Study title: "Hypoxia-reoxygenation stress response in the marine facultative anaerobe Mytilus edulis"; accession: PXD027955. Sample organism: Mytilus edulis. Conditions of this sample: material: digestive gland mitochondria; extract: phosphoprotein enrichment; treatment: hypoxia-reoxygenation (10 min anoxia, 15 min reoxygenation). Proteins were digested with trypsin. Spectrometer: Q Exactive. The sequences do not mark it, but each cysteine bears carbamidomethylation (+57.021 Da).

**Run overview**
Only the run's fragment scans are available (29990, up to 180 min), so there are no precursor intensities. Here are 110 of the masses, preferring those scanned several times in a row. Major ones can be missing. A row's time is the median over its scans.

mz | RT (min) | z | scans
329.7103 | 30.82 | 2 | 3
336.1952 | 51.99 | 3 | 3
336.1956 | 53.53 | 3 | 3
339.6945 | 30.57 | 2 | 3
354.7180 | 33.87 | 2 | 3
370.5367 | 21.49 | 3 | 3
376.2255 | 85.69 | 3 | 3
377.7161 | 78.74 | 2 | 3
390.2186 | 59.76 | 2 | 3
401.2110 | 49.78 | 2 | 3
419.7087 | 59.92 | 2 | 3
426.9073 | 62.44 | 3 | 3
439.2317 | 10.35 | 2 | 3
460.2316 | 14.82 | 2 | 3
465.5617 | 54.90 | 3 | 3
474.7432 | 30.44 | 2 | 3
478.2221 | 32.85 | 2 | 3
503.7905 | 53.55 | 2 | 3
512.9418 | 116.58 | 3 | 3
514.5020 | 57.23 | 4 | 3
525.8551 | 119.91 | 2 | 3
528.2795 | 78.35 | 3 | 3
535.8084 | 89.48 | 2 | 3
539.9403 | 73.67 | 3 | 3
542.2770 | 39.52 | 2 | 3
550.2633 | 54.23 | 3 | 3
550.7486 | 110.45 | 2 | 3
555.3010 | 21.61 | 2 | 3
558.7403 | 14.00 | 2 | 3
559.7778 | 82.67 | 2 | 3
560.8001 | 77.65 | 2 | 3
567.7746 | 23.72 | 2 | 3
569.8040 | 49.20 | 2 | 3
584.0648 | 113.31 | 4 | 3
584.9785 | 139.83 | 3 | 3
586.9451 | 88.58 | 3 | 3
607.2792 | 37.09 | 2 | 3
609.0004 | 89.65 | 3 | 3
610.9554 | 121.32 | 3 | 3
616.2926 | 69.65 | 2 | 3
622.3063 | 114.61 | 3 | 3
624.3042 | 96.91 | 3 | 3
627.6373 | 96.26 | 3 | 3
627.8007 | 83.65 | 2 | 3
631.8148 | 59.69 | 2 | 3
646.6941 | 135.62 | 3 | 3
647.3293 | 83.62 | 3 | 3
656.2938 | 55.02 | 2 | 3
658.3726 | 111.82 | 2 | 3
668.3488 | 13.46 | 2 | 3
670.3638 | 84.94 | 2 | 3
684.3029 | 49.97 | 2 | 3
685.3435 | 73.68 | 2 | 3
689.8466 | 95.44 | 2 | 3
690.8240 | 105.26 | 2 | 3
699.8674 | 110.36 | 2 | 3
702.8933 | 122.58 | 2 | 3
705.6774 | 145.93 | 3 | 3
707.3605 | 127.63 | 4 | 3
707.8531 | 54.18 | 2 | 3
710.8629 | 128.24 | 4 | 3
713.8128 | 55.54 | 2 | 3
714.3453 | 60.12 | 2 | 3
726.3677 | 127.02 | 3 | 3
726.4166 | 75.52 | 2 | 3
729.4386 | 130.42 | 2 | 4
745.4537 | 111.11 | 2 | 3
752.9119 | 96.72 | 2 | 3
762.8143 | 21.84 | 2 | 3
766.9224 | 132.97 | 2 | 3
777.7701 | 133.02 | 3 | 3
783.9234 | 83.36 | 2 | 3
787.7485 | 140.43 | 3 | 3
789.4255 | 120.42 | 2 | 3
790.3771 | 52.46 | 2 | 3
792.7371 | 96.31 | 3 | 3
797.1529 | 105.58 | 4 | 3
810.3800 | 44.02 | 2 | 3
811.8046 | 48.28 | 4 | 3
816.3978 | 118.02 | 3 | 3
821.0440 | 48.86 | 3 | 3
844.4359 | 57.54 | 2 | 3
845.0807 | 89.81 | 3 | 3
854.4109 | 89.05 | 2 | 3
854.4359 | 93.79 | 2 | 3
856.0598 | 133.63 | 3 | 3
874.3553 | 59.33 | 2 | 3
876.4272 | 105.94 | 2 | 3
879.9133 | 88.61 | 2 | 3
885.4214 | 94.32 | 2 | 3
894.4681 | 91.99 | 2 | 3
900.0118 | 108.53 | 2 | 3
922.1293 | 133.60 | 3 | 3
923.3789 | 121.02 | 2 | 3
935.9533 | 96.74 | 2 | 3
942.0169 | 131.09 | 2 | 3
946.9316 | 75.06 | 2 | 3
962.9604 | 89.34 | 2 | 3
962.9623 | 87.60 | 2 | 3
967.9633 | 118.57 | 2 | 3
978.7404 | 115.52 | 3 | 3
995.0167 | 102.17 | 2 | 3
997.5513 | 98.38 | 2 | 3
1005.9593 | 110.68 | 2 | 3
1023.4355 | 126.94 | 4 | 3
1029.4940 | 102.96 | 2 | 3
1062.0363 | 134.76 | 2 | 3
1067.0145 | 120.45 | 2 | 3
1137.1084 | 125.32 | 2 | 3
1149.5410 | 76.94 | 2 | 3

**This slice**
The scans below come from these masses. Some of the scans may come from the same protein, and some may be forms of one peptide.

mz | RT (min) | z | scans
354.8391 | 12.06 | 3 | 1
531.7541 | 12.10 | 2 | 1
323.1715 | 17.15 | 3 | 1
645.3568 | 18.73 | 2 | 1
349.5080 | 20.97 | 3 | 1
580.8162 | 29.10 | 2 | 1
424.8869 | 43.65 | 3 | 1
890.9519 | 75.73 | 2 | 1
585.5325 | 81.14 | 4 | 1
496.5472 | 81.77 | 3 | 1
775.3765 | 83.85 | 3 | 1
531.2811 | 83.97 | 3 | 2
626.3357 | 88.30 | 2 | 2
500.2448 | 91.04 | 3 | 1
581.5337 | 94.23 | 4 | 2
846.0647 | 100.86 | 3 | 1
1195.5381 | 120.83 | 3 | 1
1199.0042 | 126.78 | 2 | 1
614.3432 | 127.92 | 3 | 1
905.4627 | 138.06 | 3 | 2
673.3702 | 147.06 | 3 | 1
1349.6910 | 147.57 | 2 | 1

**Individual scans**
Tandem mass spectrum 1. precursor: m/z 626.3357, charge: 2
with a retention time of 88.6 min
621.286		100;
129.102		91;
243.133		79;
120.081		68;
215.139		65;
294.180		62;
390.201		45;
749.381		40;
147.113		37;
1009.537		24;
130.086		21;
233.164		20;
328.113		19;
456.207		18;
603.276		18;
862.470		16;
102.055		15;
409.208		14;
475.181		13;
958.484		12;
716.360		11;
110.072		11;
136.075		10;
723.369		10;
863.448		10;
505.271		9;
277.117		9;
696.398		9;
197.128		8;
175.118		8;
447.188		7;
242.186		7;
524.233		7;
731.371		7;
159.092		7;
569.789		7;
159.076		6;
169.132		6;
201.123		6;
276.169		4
Peak assignments: 147.113 y1 +K, 294.180 y2 +F, 409.208 y3 +D, 524.233 y4 +D, 621.286 y5 +P, 749.381 y6 +K, 862.470 y7 +I, 1009.537 y8 +F, 505.271 y8^2+, 569.789 y9^2+ +E, 243.133 b2 +LE, 390.201 b3 +F, 958.484 b8, 129.102 y1-H2O, 130.086 y1-NH3, 276.169 y2-H2O, 603.276 y5-H2O, 731.371 y6-H2O, 215.139 a2, 242.186 int. IK, 277.117 int. EF, 328.113 int. PDD, 456.207 int. KPDD, 475.181 int. PDDF, 102.055 immonium E, 120.081 immonium F
Likeliest peptide: LEFIKPDDFK
Posterior probability: 99%
Also possible: none

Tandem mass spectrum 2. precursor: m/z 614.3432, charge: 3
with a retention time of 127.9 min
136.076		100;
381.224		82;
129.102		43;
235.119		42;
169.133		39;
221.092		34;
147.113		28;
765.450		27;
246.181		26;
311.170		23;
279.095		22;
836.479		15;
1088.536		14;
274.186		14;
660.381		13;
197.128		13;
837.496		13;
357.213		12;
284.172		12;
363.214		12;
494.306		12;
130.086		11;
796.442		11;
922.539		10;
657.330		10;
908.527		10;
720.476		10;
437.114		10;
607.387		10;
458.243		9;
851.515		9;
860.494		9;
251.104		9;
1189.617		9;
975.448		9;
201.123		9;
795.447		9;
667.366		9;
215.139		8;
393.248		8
Peak assignments: 147.113 y1 +K, 284.172 y2 +H, 381.224 y3 +P, 494.306 y4 +L, 607.387 y5 +L, 720.476 y6 +L, 851.515 y7 +M, 221.092 b2 +YG, 129.102 y1-H2O, 130.086 y1-NH3, 363.214 y3-H2O, 169.133 int. PV-CO, 197.128 int. PV, 235.119 int. PH, 311.170 int. PVN, 657.330 int. PVNFQA, 136.076 immonium Y
Likeliest peptide: YGLPVNFQAMLLLPHK
Posterior probability: 99%
Also possible: none

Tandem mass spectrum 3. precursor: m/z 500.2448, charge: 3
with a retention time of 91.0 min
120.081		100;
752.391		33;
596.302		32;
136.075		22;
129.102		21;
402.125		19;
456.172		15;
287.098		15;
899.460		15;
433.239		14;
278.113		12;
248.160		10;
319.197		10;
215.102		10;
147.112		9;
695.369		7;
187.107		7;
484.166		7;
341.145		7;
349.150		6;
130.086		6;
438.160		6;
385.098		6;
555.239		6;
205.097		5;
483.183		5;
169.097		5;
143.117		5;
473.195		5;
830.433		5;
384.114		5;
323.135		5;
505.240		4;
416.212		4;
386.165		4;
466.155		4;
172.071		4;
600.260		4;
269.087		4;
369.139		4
Peak assignments: 147.112 y1 +K, 248.160 y2 +T, 319.197 y3 +A, 433.239 y4 +N, 596.302 y5 +Y, 695.369 y6 +V, 752.391 y7 +G, 899.460 y8 +F, 215.102 b2 +VD, 386.165 b4 +GN, 600.260 b6 +DV, 129.102 y1-H2O, 130.086 y1-NH3, 416.212 y4-NH3, 369.139 b4-NH3, 483.183 b5-H2O, 484.166 b5-NH3, 187.107 a2, 172.071 int. GN, 205.097 int. FG, 278.113 int. YN, 287.098 int. DGN, 349.150 int. YNA, 402.125 int. DGND, 120.081 immonium F, 136.075 immonium Y
Likeliest peptide: VDGNDVFGVYNATK
Posterior probability: 99%
Also possible: none

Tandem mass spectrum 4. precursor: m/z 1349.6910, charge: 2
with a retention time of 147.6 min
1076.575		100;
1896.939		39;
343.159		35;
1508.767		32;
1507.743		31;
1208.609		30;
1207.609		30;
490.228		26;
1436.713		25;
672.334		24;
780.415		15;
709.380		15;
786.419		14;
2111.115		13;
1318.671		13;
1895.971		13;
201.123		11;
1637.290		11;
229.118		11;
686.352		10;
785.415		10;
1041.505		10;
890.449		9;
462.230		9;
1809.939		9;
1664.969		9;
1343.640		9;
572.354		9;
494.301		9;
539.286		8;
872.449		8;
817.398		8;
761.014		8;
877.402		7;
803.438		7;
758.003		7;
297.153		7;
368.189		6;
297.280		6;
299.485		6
Peak assignments: 494.301 y4, 709.380 y7 +GSA, 780.415 y8 +A, 1076.575 y11 +PQA, 1207.609 y12 +M, 1436.713 y14 +TQ, 1507.743 y15 +A, 1895.971 y19, 229.118 b2 +DL, 343.159 b3 +N, 490.228 b4 +F, 803.438 b7 +VTI, 890.449 b8 +S, 1318.671 y13-NH3, 672.334 b6-H2O, 785.415 b7-H2O, 786.419 b7-NH3, 872.449 b8-H2O, 201.123 a2, 462.230 a4, 297.153 int. PQA, 368.189 int. PQAA, 1208.609 y12 isotope
Likeliest peptide: DLNFVTISSTLATQMPQAAGSAYALK
Posterior probability: 90%
Also possible: none

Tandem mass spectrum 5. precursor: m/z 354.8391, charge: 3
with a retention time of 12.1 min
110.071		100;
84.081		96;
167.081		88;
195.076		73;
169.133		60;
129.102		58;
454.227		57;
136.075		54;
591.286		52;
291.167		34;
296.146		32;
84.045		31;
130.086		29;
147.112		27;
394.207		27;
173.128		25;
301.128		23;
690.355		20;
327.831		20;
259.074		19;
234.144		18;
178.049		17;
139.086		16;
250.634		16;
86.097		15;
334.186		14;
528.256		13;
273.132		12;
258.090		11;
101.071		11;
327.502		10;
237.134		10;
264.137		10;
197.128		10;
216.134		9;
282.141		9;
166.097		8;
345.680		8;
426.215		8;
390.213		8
Peak assignments: 147.112 y1 +K, 234.144 y2 +S, 291.167 y3 +G, 454.227 y4 +Y, 591.286 y5 +H, 296.146 y5^2+, 690.355 y6 +V, 345.680 y6^2+, 394.207 y7^2+ +P, 129.102 y1-H2O, 130.086 y1-NH3, 216.134 y2-H2O, 258.090 b2-H2O, 259.074 b2-NH3, 101.071 a1, 169.133 int. PV-CO, 197.128 int. PV, 237.134 int. VH, 273.132 int. HY-CO, 301.128 int. HY, 334.186 int. PVH, 84.045 immonium Q-NH3, 84.081 immonium K-NH3, 110.071 immonium H, 136.075 immonium Y
Likeliest peptide: QM[Oxidation]PVHYGSK
Posterior probability: 99%
Also possible: none

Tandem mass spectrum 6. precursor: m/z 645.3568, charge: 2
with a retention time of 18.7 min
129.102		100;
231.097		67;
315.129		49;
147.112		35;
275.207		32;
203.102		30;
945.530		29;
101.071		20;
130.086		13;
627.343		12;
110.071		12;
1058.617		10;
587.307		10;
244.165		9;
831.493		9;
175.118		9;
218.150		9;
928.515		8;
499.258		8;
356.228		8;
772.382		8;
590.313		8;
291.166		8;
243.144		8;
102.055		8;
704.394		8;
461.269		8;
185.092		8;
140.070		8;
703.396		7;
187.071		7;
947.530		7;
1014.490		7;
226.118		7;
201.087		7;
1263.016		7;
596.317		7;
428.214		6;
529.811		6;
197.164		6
Peak assignments: 147.112 y1 +K, 275.207 y2 +K, 461.269 y4 +AD, 590.313 y5 +E, 703.396 y6 +L, 831.493 y7 +K, 945.530 y8 +N, 1058.617 y9 +I, 529.811 y9^2+, 231.097 b2 +TE, 129.102 y1-H2O, 130.086 y1-NH3, 928.515 y8-NH3, 203.102 a2, 187.071 int. AD, 201.087 int. EA, 243.144 int. NK, 356.228 int. INK, 102.055 immonium E, 704.394 y6 isotope
Likeliest peptide: TEINKLEADKK at M+1
Posterior probability: 90%
Also possible: none

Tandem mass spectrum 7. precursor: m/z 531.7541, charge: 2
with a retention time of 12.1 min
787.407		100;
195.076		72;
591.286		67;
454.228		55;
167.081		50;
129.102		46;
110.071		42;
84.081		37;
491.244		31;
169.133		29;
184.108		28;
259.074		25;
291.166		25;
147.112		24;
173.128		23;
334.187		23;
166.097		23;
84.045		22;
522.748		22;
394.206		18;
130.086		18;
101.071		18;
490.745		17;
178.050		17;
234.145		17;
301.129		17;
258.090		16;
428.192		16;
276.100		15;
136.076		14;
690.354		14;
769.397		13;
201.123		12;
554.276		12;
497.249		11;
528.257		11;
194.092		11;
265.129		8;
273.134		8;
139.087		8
Same neutral mass as scan 5, at another charge and at about the same time. Recurring here: scan 5's y1, y2, y3, y4, y5, y6 and y7^2+.
Peak assignments: 147.112 y1 +K, 234.145 y2 +S, 291.166 y3 +G, 454.228 y4 +Y, 591.286 y5 +H, 690.354 y6 +V, 787.407 y7 +P, 394.206 y7^2+, 276.100 b2 +QM[Oxidation], 129.102 y1-H2O, 130.086 y1-NH3, 769.397 y7-H2O, 258.090 b2-H2O, 259.074 b2-NH3, 101.071 a1, 522.748 prec-H2O^2+, 273.134 int. HY-CO, 301.129 int. HY, 334.187 int. PVH, 497.249 int. PVHY, 84.045 immonium Q-NH3, 84.081 immonium K-NH3, 110.071 immonium H, 136.076 immonium Y
Likeliest peptide: QM[Oxidation]PVHYGSK
Posterior probability: 99%
Also possible: none

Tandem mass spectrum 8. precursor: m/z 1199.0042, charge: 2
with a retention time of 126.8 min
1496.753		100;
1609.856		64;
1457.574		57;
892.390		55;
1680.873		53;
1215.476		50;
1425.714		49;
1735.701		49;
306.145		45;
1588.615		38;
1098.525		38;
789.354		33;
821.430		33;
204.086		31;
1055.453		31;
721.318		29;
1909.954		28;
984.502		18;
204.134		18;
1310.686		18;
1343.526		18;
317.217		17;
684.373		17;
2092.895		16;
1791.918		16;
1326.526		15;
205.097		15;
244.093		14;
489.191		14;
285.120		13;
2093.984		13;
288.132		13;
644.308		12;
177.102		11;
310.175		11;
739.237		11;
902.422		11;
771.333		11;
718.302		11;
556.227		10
Peak assignments: 204.134 y2 +GK, 317.217 y3 +L, 721.318 y6 +CED, 892.390 y8 +GN, 1055.453 y9 +Y, 1215.476 y10 +C, 1343.526 y11 +Q, 1457.574 y12 +N, 1588.615 y13 +M, 1735.701 y14 +F, 205.097 b2 +GF, 306.145 b3 +T, 288.132 b3-H2O, 644.308 b6-H2O, 177.102 a2, 244.093 int. DQ
Likeliest peptide: GFTLDQFMNQCYGNCEDLGK
Posterior probability: 99%
Also possible: none
Likely also present: SGSAADTQAIADIVNYHLNFYK (2+, m/z 1199.60): 310.175 y2, 489.191 b6, 684.373 y5, 718.302 b8, 821.430 y6, 902.422 b10, 1310.686 y10, 1425.714 y11, 1496.753 y12, 1680.873 y14

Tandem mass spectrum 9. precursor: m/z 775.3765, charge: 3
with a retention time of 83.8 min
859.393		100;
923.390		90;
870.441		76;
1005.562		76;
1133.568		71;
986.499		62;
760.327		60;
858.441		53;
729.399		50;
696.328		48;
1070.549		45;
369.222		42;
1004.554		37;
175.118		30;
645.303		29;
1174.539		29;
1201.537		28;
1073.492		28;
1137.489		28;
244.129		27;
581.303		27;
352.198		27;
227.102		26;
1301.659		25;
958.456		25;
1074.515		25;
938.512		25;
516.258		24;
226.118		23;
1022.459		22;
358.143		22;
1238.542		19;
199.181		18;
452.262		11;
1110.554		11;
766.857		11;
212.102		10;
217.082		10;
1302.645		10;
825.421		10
Peak assignments: 175.118 y1 +R, 369.222 y3 +PP, 516.258 y4 +M[Oxidation], 645.303 y5 +E, 760.327 y6 +D, 923.390 y7 +Y, 1022.459 y8 +V, 1137.489 y9 +D, 1238.542 y10 +T, 825.421 b7, 938.512 b8 +L, 1301.659 b11 +FTD, 352.198 y3-NH3, 452.262 y4-CH4SO, 581.303 y5-CH4SO, 696.328 y6-CH4SO, 859.393 y7-CH4SO, 958.456 y8-CH4SO, 1073.492 y9-CH4SO, 1174.539 y10-CH4SO, 358.143 int. PEM
Likeliest peptide: KKPNPEMLFTDVYDEM[Oxidation]PPR at M+1
Posterior probability: 99%
Also possible: none

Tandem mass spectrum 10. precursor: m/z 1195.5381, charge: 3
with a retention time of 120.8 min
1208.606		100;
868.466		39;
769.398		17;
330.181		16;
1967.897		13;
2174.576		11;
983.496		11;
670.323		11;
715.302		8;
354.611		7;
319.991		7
Peak assignments: 670.323 y5, 769.398 y6 +V, 868.466 y7 +V, 983.496 y8 +D, 1208.606 y10 +PQ, 330.181 b3-H2O
Likeliest peptide: ISFYMTNYGEEGTHIGSAAACDPQDVVFGQYR at M+1
Posterior probability: 60%
Also possible: none

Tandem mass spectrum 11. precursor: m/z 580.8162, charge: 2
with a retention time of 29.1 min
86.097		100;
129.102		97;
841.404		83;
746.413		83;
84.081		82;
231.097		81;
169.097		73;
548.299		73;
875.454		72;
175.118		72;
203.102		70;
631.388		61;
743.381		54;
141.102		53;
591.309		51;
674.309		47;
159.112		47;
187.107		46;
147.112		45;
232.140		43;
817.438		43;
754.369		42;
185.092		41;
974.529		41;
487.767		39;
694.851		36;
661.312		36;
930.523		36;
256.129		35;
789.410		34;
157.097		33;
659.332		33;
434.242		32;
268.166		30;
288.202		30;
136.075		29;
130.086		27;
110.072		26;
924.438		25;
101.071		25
Peak assignments: 147.112 y1 +K, 817.438 y7, 930.523 y8 +I, 231.097 b2 +TE, 129.102 y1-H2O, 130.086 y1-NH3, 203.102 a2, 84.081 immonium K-NH3, 86.097 immonium L/I
Likeliest peptide: TEINKLEADK
Posterior probability: 90%
Also possible: none

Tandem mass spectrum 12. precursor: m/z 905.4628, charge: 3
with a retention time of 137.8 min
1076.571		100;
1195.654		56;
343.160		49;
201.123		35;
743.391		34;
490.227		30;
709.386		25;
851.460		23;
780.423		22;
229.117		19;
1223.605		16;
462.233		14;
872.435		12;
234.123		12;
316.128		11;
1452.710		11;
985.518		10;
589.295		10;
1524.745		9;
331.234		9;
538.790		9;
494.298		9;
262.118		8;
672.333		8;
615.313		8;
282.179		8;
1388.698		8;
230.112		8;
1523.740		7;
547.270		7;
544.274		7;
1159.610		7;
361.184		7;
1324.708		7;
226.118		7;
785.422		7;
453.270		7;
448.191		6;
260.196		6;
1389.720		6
Compared with scan 4, the neutral mass is about 16.00 Da heavier. Recurring here: scan 4's b2, b3, b4, y4, y7, y8 and y11. Shifted by that mass: that scan's y12 to 1223.605, y14 to 1452.710, y15 to 1523.740.
Peak assignments: 260.196 y2 +LK, 331.234 y3 +A, 494.298 y4 +Y, 709.386 y7 +GSA, 780.423 y8 +A, 851.460 y9 +A, 1076.571 y11 +PQ, 538.790 y11^2+, 1223.605 y12 +M[Oxidation], 1452.710 y14 +TQ, 1523.740 y15 +A, 229.117 b2 +DL, 343.160 b3 +N, 490.227 b4 +F, 589.295 b5 +V, 1159.610 y12-CH4SO, 672.333 b6-H2O, 785.422 b7-H2O, 201.123 a2, 462.233 a4, 226.118 int. PQ, 230.112 int. TQ, 234.123 int. NF-CO, 262.118 int. NF, 361.184 int. NFV, 1524.745 y15 isotope
Likeliest peptide: DLNFVTISSTLATQM[Oxidation]PQAAGSAYALK
Posterior probability: 99%
Also possible: none

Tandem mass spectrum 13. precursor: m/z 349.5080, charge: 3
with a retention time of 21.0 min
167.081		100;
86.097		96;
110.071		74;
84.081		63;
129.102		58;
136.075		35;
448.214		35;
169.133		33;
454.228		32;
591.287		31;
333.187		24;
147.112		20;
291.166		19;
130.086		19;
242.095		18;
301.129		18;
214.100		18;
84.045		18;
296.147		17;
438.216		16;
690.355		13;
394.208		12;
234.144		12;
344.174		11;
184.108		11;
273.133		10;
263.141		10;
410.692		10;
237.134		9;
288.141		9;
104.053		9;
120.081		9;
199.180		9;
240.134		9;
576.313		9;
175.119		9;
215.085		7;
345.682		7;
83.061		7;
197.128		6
Compared with scan 7, the neutral mass is about 15.99 Da lighter. Recurring here: scan 7's y1, y2, y3, y4, y5, y6 and y7^2+.
Peak assignments: 147.112 y1 +K, 234.144 y2 +S, 291.166 y3 +G, 454.228 y4 +Y, 591.287 y5 +H, 296.147 y5^2+, 690.355 y6 +V, 345.682 y6^2+, 394.208 y7^2+ +P, 263.141 y7^3+, 129.102 y1-H2O, 130.086 y1-NH3, 242.095 b2-H2O, 438.216 b4-H2O, 288.141 b5-H2O^2+, 84.045 immonium Q-NH3, 84.081 immonium K-NH3, 104.053 immonium M, 110.071 immonium H, 136.075 immonium Y
Likeliest peptide: QMPVHYGSK
Posterior probability: 99%
Also possible: none

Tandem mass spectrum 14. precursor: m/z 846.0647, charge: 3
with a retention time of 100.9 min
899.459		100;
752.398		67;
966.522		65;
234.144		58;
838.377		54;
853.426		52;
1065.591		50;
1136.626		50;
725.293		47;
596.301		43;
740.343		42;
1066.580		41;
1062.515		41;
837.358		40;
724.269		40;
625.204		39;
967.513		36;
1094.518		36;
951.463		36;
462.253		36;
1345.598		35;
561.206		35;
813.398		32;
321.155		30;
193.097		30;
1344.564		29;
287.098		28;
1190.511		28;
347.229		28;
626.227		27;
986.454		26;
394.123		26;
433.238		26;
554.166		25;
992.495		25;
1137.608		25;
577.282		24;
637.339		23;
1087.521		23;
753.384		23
Relative to scan 3, the neutral mass is about 1037.46 Da heavier. The peaks in common include scan 3's y4, y5, y7 and y8.
Peak assignments: 433.238 y4, 596.301 y5 +Y, 752.398 y7 +GV, 899.459 y8 +F, 992.495 y18^2+, 1094.518 y20^2+ +GM[Oxidation], 1062.515 y20-CH4SO^2+
Likeliest peptide: GAGYGM[Oxidation]DTIRVDGNDVFGVYNATK
Posterior probability: 90%
Also possible: none

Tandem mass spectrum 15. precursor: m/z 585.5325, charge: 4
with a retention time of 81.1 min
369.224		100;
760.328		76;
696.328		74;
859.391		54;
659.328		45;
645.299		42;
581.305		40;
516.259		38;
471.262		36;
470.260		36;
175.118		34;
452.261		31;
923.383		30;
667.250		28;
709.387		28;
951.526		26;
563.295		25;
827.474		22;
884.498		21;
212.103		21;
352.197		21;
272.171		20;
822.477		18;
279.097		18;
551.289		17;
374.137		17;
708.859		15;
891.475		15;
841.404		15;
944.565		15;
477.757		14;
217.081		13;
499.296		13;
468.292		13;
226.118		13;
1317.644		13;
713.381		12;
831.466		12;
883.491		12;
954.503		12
Peak assignments: 175.118 y1 +R, 272.171 y2 +P, 369.224 y3 +P, 516.259 y4 +M[Oxidation], 645.299 y5 +E, 760.328 y6 +D, 923.383 y7 +Y, 468.292 b4, 954.503 b8, 477.757 b8^2+, 551.289 b9^2+ +F, 1317.644 b11 +TD, 659.328 b11^2+, 708.859 b12^2+ +V, 352.197 y3-NH3, 452.261 y4-CH4SO, 581.305 y5-CH4SO, 696.328 y6-CH4SO, 859.391 y7-CH4SO, 212.103 int. PN, 217.081 int. TD, 279.097 int. YD, 374.137 int. PEM[Oxidation]
Likeliest peptide: KKPNPEM[Oxidation]LFTDVYDEM[Oxidation]PPR
Posterior probability: 99%
Also possible: none

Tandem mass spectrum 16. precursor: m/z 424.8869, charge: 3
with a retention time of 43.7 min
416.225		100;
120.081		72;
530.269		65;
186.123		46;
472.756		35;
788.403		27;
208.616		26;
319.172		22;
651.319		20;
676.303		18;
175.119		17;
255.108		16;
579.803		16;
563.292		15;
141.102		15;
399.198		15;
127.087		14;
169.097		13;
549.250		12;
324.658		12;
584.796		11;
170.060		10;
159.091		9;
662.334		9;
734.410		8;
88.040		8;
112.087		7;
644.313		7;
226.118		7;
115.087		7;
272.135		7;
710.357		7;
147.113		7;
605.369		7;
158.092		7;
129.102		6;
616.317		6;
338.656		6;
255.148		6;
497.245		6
Peak assignments: 175.119 y1 +R, 319.172 y3 +GS, 416.225 y4 +P, 208.616 y4^2+, 563.292 y5 +F, 788.403 y7 +PQ, 472.756 y8^2+ +R, 530.269 y9^2+ +D, 579.803 y10^2+ +V, 710.357 b6, 158.092 y1-NH3, 399.198 y4-NH3, 497.245 b9-H2O^2+, 186.123 a2, 226.118 int. PQ, 272.135 int. DR, 88.040 immonium D, 112.087 immonium R-NH3, 120.081 immonium F
Likeliest peptide: NVDRPQFPGSR
Posterior probability: 99%
Also possible: none

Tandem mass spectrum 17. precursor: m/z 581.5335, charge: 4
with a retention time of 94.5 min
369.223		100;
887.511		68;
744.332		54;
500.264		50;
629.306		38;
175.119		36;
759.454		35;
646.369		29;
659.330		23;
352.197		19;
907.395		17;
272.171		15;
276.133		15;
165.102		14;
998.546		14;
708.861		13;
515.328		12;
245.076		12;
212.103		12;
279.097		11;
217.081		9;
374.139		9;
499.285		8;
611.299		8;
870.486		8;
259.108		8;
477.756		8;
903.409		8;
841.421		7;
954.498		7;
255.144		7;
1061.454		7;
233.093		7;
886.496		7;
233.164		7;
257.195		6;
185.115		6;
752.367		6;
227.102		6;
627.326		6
Compared with scan 15, this peptide measures about 16.00 Da lighter. Shared peaks include that scan's b8, b8^2+, b11^2+, b12^2+, y1, y2 and y3. Moved by the same mass: scan 15's y4 to 500.264, y5 to 629.306, y6 to 744.332, y7 to 907.395.
Peak assignments: 175.119 y1 +R, 272.171 y2 +P, 369.223 y3 +P, 185.115 y3^2+, 500.264 y4 +M, 629.306 y5 +E, 744.332 y6 +D, 907.395 y7 +Y, 257.195 b2 +KK, 841.421 b7, 954.498 b8 +L, 477.756 b8^2+, 659.330 b11^2+ +FTD, 708.861 b12^2+ +V, 255.144 y2-NH3, 352.197 y3-NH3, 611.299 y5-H2O, 212.103 int. PN, 217.081 int. TD, 227.102 int. PE, 245.076 int. DE, 279.097 int. YD, 374.139 int. PEM[Oxidation]
Likeliest peptide: KKPNPEM[Oxidation]LFTDVYDEMPPR
Posterior probability: 99%
Also possible: none

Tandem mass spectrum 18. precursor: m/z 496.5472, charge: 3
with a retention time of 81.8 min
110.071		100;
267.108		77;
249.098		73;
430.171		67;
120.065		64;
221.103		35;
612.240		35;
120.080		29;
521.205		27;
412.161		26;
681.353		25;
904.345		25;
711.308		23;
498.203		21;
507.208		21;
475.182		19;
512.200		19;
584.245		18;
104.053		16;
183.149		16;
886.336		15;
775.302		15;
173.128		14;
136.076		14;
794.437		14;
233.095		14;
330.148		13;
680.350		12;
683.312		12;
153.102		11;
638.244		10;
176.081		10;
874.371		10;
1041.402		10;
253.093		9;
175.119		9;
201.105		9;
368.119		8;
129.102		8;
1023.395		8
Peak assignments: 120.065 y1 +T, 267.108 b2 +EH, 430.171 b3 +Y, 904.345 b7, 1041.402 b8 +H, 521.205 b8^2+, 233.095 y2-H2O, 330.148 y3-H2O, 249.098 b2-H2O, 412.161 b3-H2O, 886.336 b7-H2O, 1023.395 b8-H2O, 512.200 b8-H2O^2+, 253.093 int. DH, 368.119 int. DDH, 475.182 int. PFDD, 612.240 int. PFDDH, 711.308 int. PFDDHV, 104.053 immonium M, 110.071 immonium H, 120.080 immonium F, 136.076 immonium Y
Likeliest peptide: EHYPFDDHVPMT
Posterior probability: 90%
Also possible: none

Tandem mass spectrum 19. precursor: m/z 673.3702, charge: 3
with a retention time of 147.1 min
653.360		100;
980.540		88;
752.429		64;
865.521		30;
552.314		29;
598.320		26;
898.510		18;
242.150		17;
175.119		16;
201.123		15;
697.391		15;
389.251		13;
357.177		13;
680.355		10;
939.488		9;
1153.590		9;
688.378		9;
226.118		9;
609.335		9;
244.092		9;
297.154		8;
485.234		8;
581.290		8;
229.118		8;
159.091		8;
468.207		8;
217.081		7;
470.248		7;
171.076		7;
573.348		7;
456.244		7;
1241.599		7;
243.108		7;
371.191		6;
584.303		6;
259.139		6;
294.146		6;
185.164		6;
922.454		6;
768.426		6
Peak assignments: 175.119 y1 +R, 389.251 y3 +LT, 552.314 y4 +Y, 653.360 y5 +T, 752.429 y6 +V, 865.521 y7 +L, 980.540 y8 +D, 242.150 b2 +LQ, 371.191 b3 +E, 485.234 b4 +N, 598.320 b5 +L, 697.391 b6 +V, 768.426 b7 +A, 939.488 b9 +NG, 1153.590 b11 +VD, 259.139 y2-NH3, 468.207 b4-NH3, 581.290 b5-NH3, 680.355 b6-NH3, 922.454 b9-NH3, 201.123 int. VT, 229.118 int. DL, 243.108 int. ANG, 244.092 int. EN, 357.177 int. ENL, 456.244 int. ENLV
Likeliest peptide: LQENLVANGVDLVTYLTR
Posterior probability: 99%
Also possible: none

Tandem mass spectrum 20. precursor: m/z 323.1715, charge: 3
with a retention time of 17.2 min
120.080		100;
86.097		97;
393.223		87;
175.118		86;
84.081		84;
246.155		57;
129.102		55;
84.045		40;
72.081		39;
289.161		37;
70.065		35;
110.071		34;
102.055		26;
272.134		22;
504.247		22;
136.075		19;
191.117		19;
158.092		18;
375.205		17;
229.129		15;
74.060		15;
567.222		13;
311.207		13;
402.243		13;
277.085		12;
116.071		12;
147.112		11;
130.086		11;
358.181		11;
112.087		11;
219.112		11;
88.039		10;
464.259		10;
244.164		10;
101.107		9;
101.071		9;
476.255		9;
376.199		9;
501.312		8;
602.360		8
Peak assignments: 175.118 y1 +R, 246.155 y2 +A, 393.223 y3 +F, 464.259 y4 +A, 375.205 b3 +KVM[Oxidation], 504.247 b4 +E, 158.092 y1-NH3, 229.129 y2-NH3, 376.199 y3-NH3, 311.207 b3-CH4SO, 358.181 b3-NH3, 101.107 a1, 476.255 a4, 191.117 int. AF-CO, 219.112 int. AF, 277.085 int. M[Oxidation]E, 72.081 immonium V, 84.045 immonium E-H2O, 84.081 immonium K-NH3, 102.055 immonium E, 112.087 immonium R-NH3, 120.080 immonium F
Likeliest peptide: KVM[Oxidation]EAFAR
Posterior probability: 99%
Also possible: none

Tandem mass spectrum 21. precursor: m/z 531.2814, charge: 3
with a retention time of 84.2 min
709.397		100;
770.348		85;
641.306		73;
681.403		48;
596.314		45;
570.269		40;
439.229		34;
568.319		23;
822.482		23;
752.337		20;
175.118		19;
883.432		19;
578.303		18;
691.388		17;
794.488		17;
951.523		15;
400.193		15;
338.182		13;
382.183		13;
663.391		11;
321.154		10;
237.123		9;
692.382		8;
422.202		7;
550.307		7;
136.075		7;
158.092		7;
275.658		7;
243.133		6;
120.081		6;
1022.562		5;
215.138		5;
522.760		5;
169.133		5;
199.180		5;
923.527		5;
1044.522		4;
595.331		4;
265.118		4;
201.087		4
Peak assignments: 175.118 y1 +R, 338.182 y2 +Y, 439.229 y3 +T, 570.269 y4 +M, 641.306 y5 +A, 321.154 y5^2+, 770.348 y6 +E, 883.432 y7 +I, 400.193 b3 +ENR, 596.314 b5 +PV, 709.397 b6 +L, 822.482 b7 +I, 951.523 b8 +E, 1022.562 b9 +A, 158.092 y1-NH3, 422.202 y3-NH3, 752.337 y6-H2O, 382.183 b3-H2O, 578.303 b5-H2O, 691.388 b6-H2O, 568.319 a5, 681.403 a6, 794.488 a7, 923.527 a8, 201.087 int. EA, 215.138 int. IE-CO, 237.123 int. TY-CO, 243.133 int. IE, 265.118 int. TY, 136.075 immonium Y
Likeliest peptide: ENRPVLIEAMTYR
Posterior probability: 99%
Also possible: none

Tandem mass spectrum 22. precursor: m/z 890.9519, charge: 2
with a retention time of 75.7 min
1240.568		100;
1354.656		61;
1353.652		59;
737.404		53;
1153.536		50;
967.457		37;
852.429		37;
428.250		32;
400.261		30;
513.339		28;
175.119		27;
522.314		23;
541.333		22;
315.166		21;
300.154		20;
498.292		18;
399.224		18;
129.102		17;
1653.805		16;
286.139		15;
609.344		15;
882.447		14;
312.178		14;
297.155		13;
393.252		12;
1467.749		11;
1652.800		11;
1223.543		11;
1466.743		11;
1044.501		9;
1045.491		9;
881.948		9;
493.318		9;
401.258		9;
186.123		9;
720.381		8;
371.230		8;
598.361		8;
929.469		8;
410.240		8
Peak assignments: 175.119 y1 +R, 312.178 y2 +H, 522.314 y4 +PI, 609.344 y5 +S, 737.404 y6 +Q, 852.429 y7 +D, 967.457 y8 +D, 1153.536 y9 +W, 1240.568 y10 +S, 1353.652 y11 +L, 1466.743 y12 +I, 1652.800 y14 +GE, 186.123 b2 +KG, 315.166 b3 +E, 428.250 b4 +I, 541.333 b5 +L, 929.469 b8 +SWD, 1044.501 b9 +D, 720.381 y6-NH3, 1223.543 y10-NH3, 297.155 b3-H2O, 410.240 b4-H2O, 513.339 a5, 881.948 prec-H2O^2+, 300.154 int. GEI, 882.447 prec-H2O^2+ isotope, 1354.656 y11 isotope, 1467.749 y12 isotope, 1653.805 y14 isotope
Likeliest peptide: KGEILSWDDQSPIHR
Posterior probability: 99%
Also possible: none

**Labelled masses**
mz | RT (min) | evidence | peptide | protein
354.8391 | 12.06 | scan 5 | QM[Oxidation]PVHYGSK | 2-oxoisovalerate dehydrogenase subunit alpha (A0A8S3R720)
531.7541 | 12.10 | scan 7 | QM[Oxidation]PVHYGSK | 2-oxoisovalerate dehydrogenase subunit alpha (A0A8S3R720)
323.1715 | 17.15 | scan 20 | KVM[Oxidation]EAFAR | 2-oxoisovalerate dehydrogenase subunit alpha (A0A8S3R720)
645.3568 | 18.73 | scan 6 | TEINKLEADKK at M+1 | V-type proton ATPase subunit C (A0A8S3T543)
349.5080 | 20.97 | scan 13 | QMPVHYGSK | 2-oxoisovalerate dehydrogenase subunit alpha (A0A8S3R720)
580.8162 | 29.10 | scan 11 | TEINKLEADK | V-type proton ATPase subunit C (A0A8S3T543)
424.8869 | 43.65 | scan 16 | NVDRPQFPGSR | 2-oxoisovalerate dehydrogenase subunit alpha (A0A8S3R720)
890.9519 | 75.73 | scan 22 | KGEILSWDDQSPIHR | 2-oxoisovalerate dehydrogenase subunit alpha (A0A8S3R720)
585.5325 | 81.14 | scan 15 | KKPNPEM[Oxidation]LFTDVYDEM[Oxidation]PPR | 2-oxoisovalerate dehydrogenase subunit alpha (A0A8S3R720)
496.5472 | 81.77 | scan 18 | EHYPFDDHVPMT | 2-oxoisovalerate dehydrogenase subunit alpha (A0A8S3R720)
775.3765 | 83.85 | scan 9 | KKPNPEMLFTDVYDEM[Oxidation]PPR at M+1 | 2-oxoisovalerate dehydrogenase subunit alpha (A0A8S3R720)
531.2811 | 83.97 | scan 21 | ENRPVLIEAMTYR | 2-oxoisovalerate dehydrogenase subunit alpha (A0A8S3R720)
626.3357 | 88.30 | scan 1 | LEFIKPDDFK | 2-oxoisovalerate dehydrogenase subunit alpha (A0A8S3R720)
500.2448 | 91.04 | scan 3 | VDGNDVFGVYNATK | 2-oxoisovalerate dehydrogenase subunit alpha (A0A8S3R720)
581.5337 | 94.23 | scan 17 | KKPNPEM[Oxidation]LFTDVYDEMPPR | 2-oxoisovalerate dehydrogenase subunit alpha (A0A8S3R720)
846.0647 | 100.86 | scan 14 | GAGYGM[Oxidation]DTIRVDGNDVFGVYNATK | 2-oxoisovalerate dehydrogenase subunit alpha (A0A8S3R720)
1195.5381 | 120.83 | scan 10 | ISFYMTNYGEEGTHIGSAAACDPQDVVFGQYR at M+1 (uncertain) | 2-oxoisovalerate dehydrogenase subunit alpha (A0A8S3R720), if the peptide is right
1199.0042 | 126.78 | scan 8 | GFTLDQFMNQCYGNCEDLGK | 2-oxoisovalerate dehydrogenase subunit alpha (A0A8S3R720)
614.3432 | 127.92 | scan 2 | YGLPVNFQAMLLLPHK | V-type proton ATPase subunit C (A0A8S3T543)
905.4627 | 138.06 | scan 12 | DLNFVTISSTLATQM[Oxidation]PQAAGSAYALK | 2-oxoisovalerate dehydrogenase subunit alpha (A0A8S3R720)
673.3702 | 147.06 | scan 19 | LQENLVANGVDLVTYLTR | V-type proton ATPase subunit C (A0A8S3T543)
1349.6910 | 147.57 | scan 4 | DLNFVTISSTLATQMPQAAGSAYALK | 2-oxoisovalerate dehydrogenase subunit alpha (A0A8S3R720)

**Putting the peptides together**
- Scans 1, 3, 4, 5, 7, 8, 9, 12, 13, 14, 15, 16, 17, 18, 20, 21 and 22: 12 peptides of 2-oxoisovalerate dehydrogenase subunit alpha (MEDL_18244, A0A8S3R720). These scans cover residues 31-41, 48-57, 151-170, 173-207, 271-294, 303-315, 331-345, 371-378, 383-401 and 418-429 of its 429 residues. Scan 10 may belong here too.
- Scans 2, 6, 11 and 19: 4 peptides of V-type proton ATPase subunit C (MEDL_39104, A0A8S3T543). These scans cover residues 57-74, 233-243 and 280-295 of its 352 residues.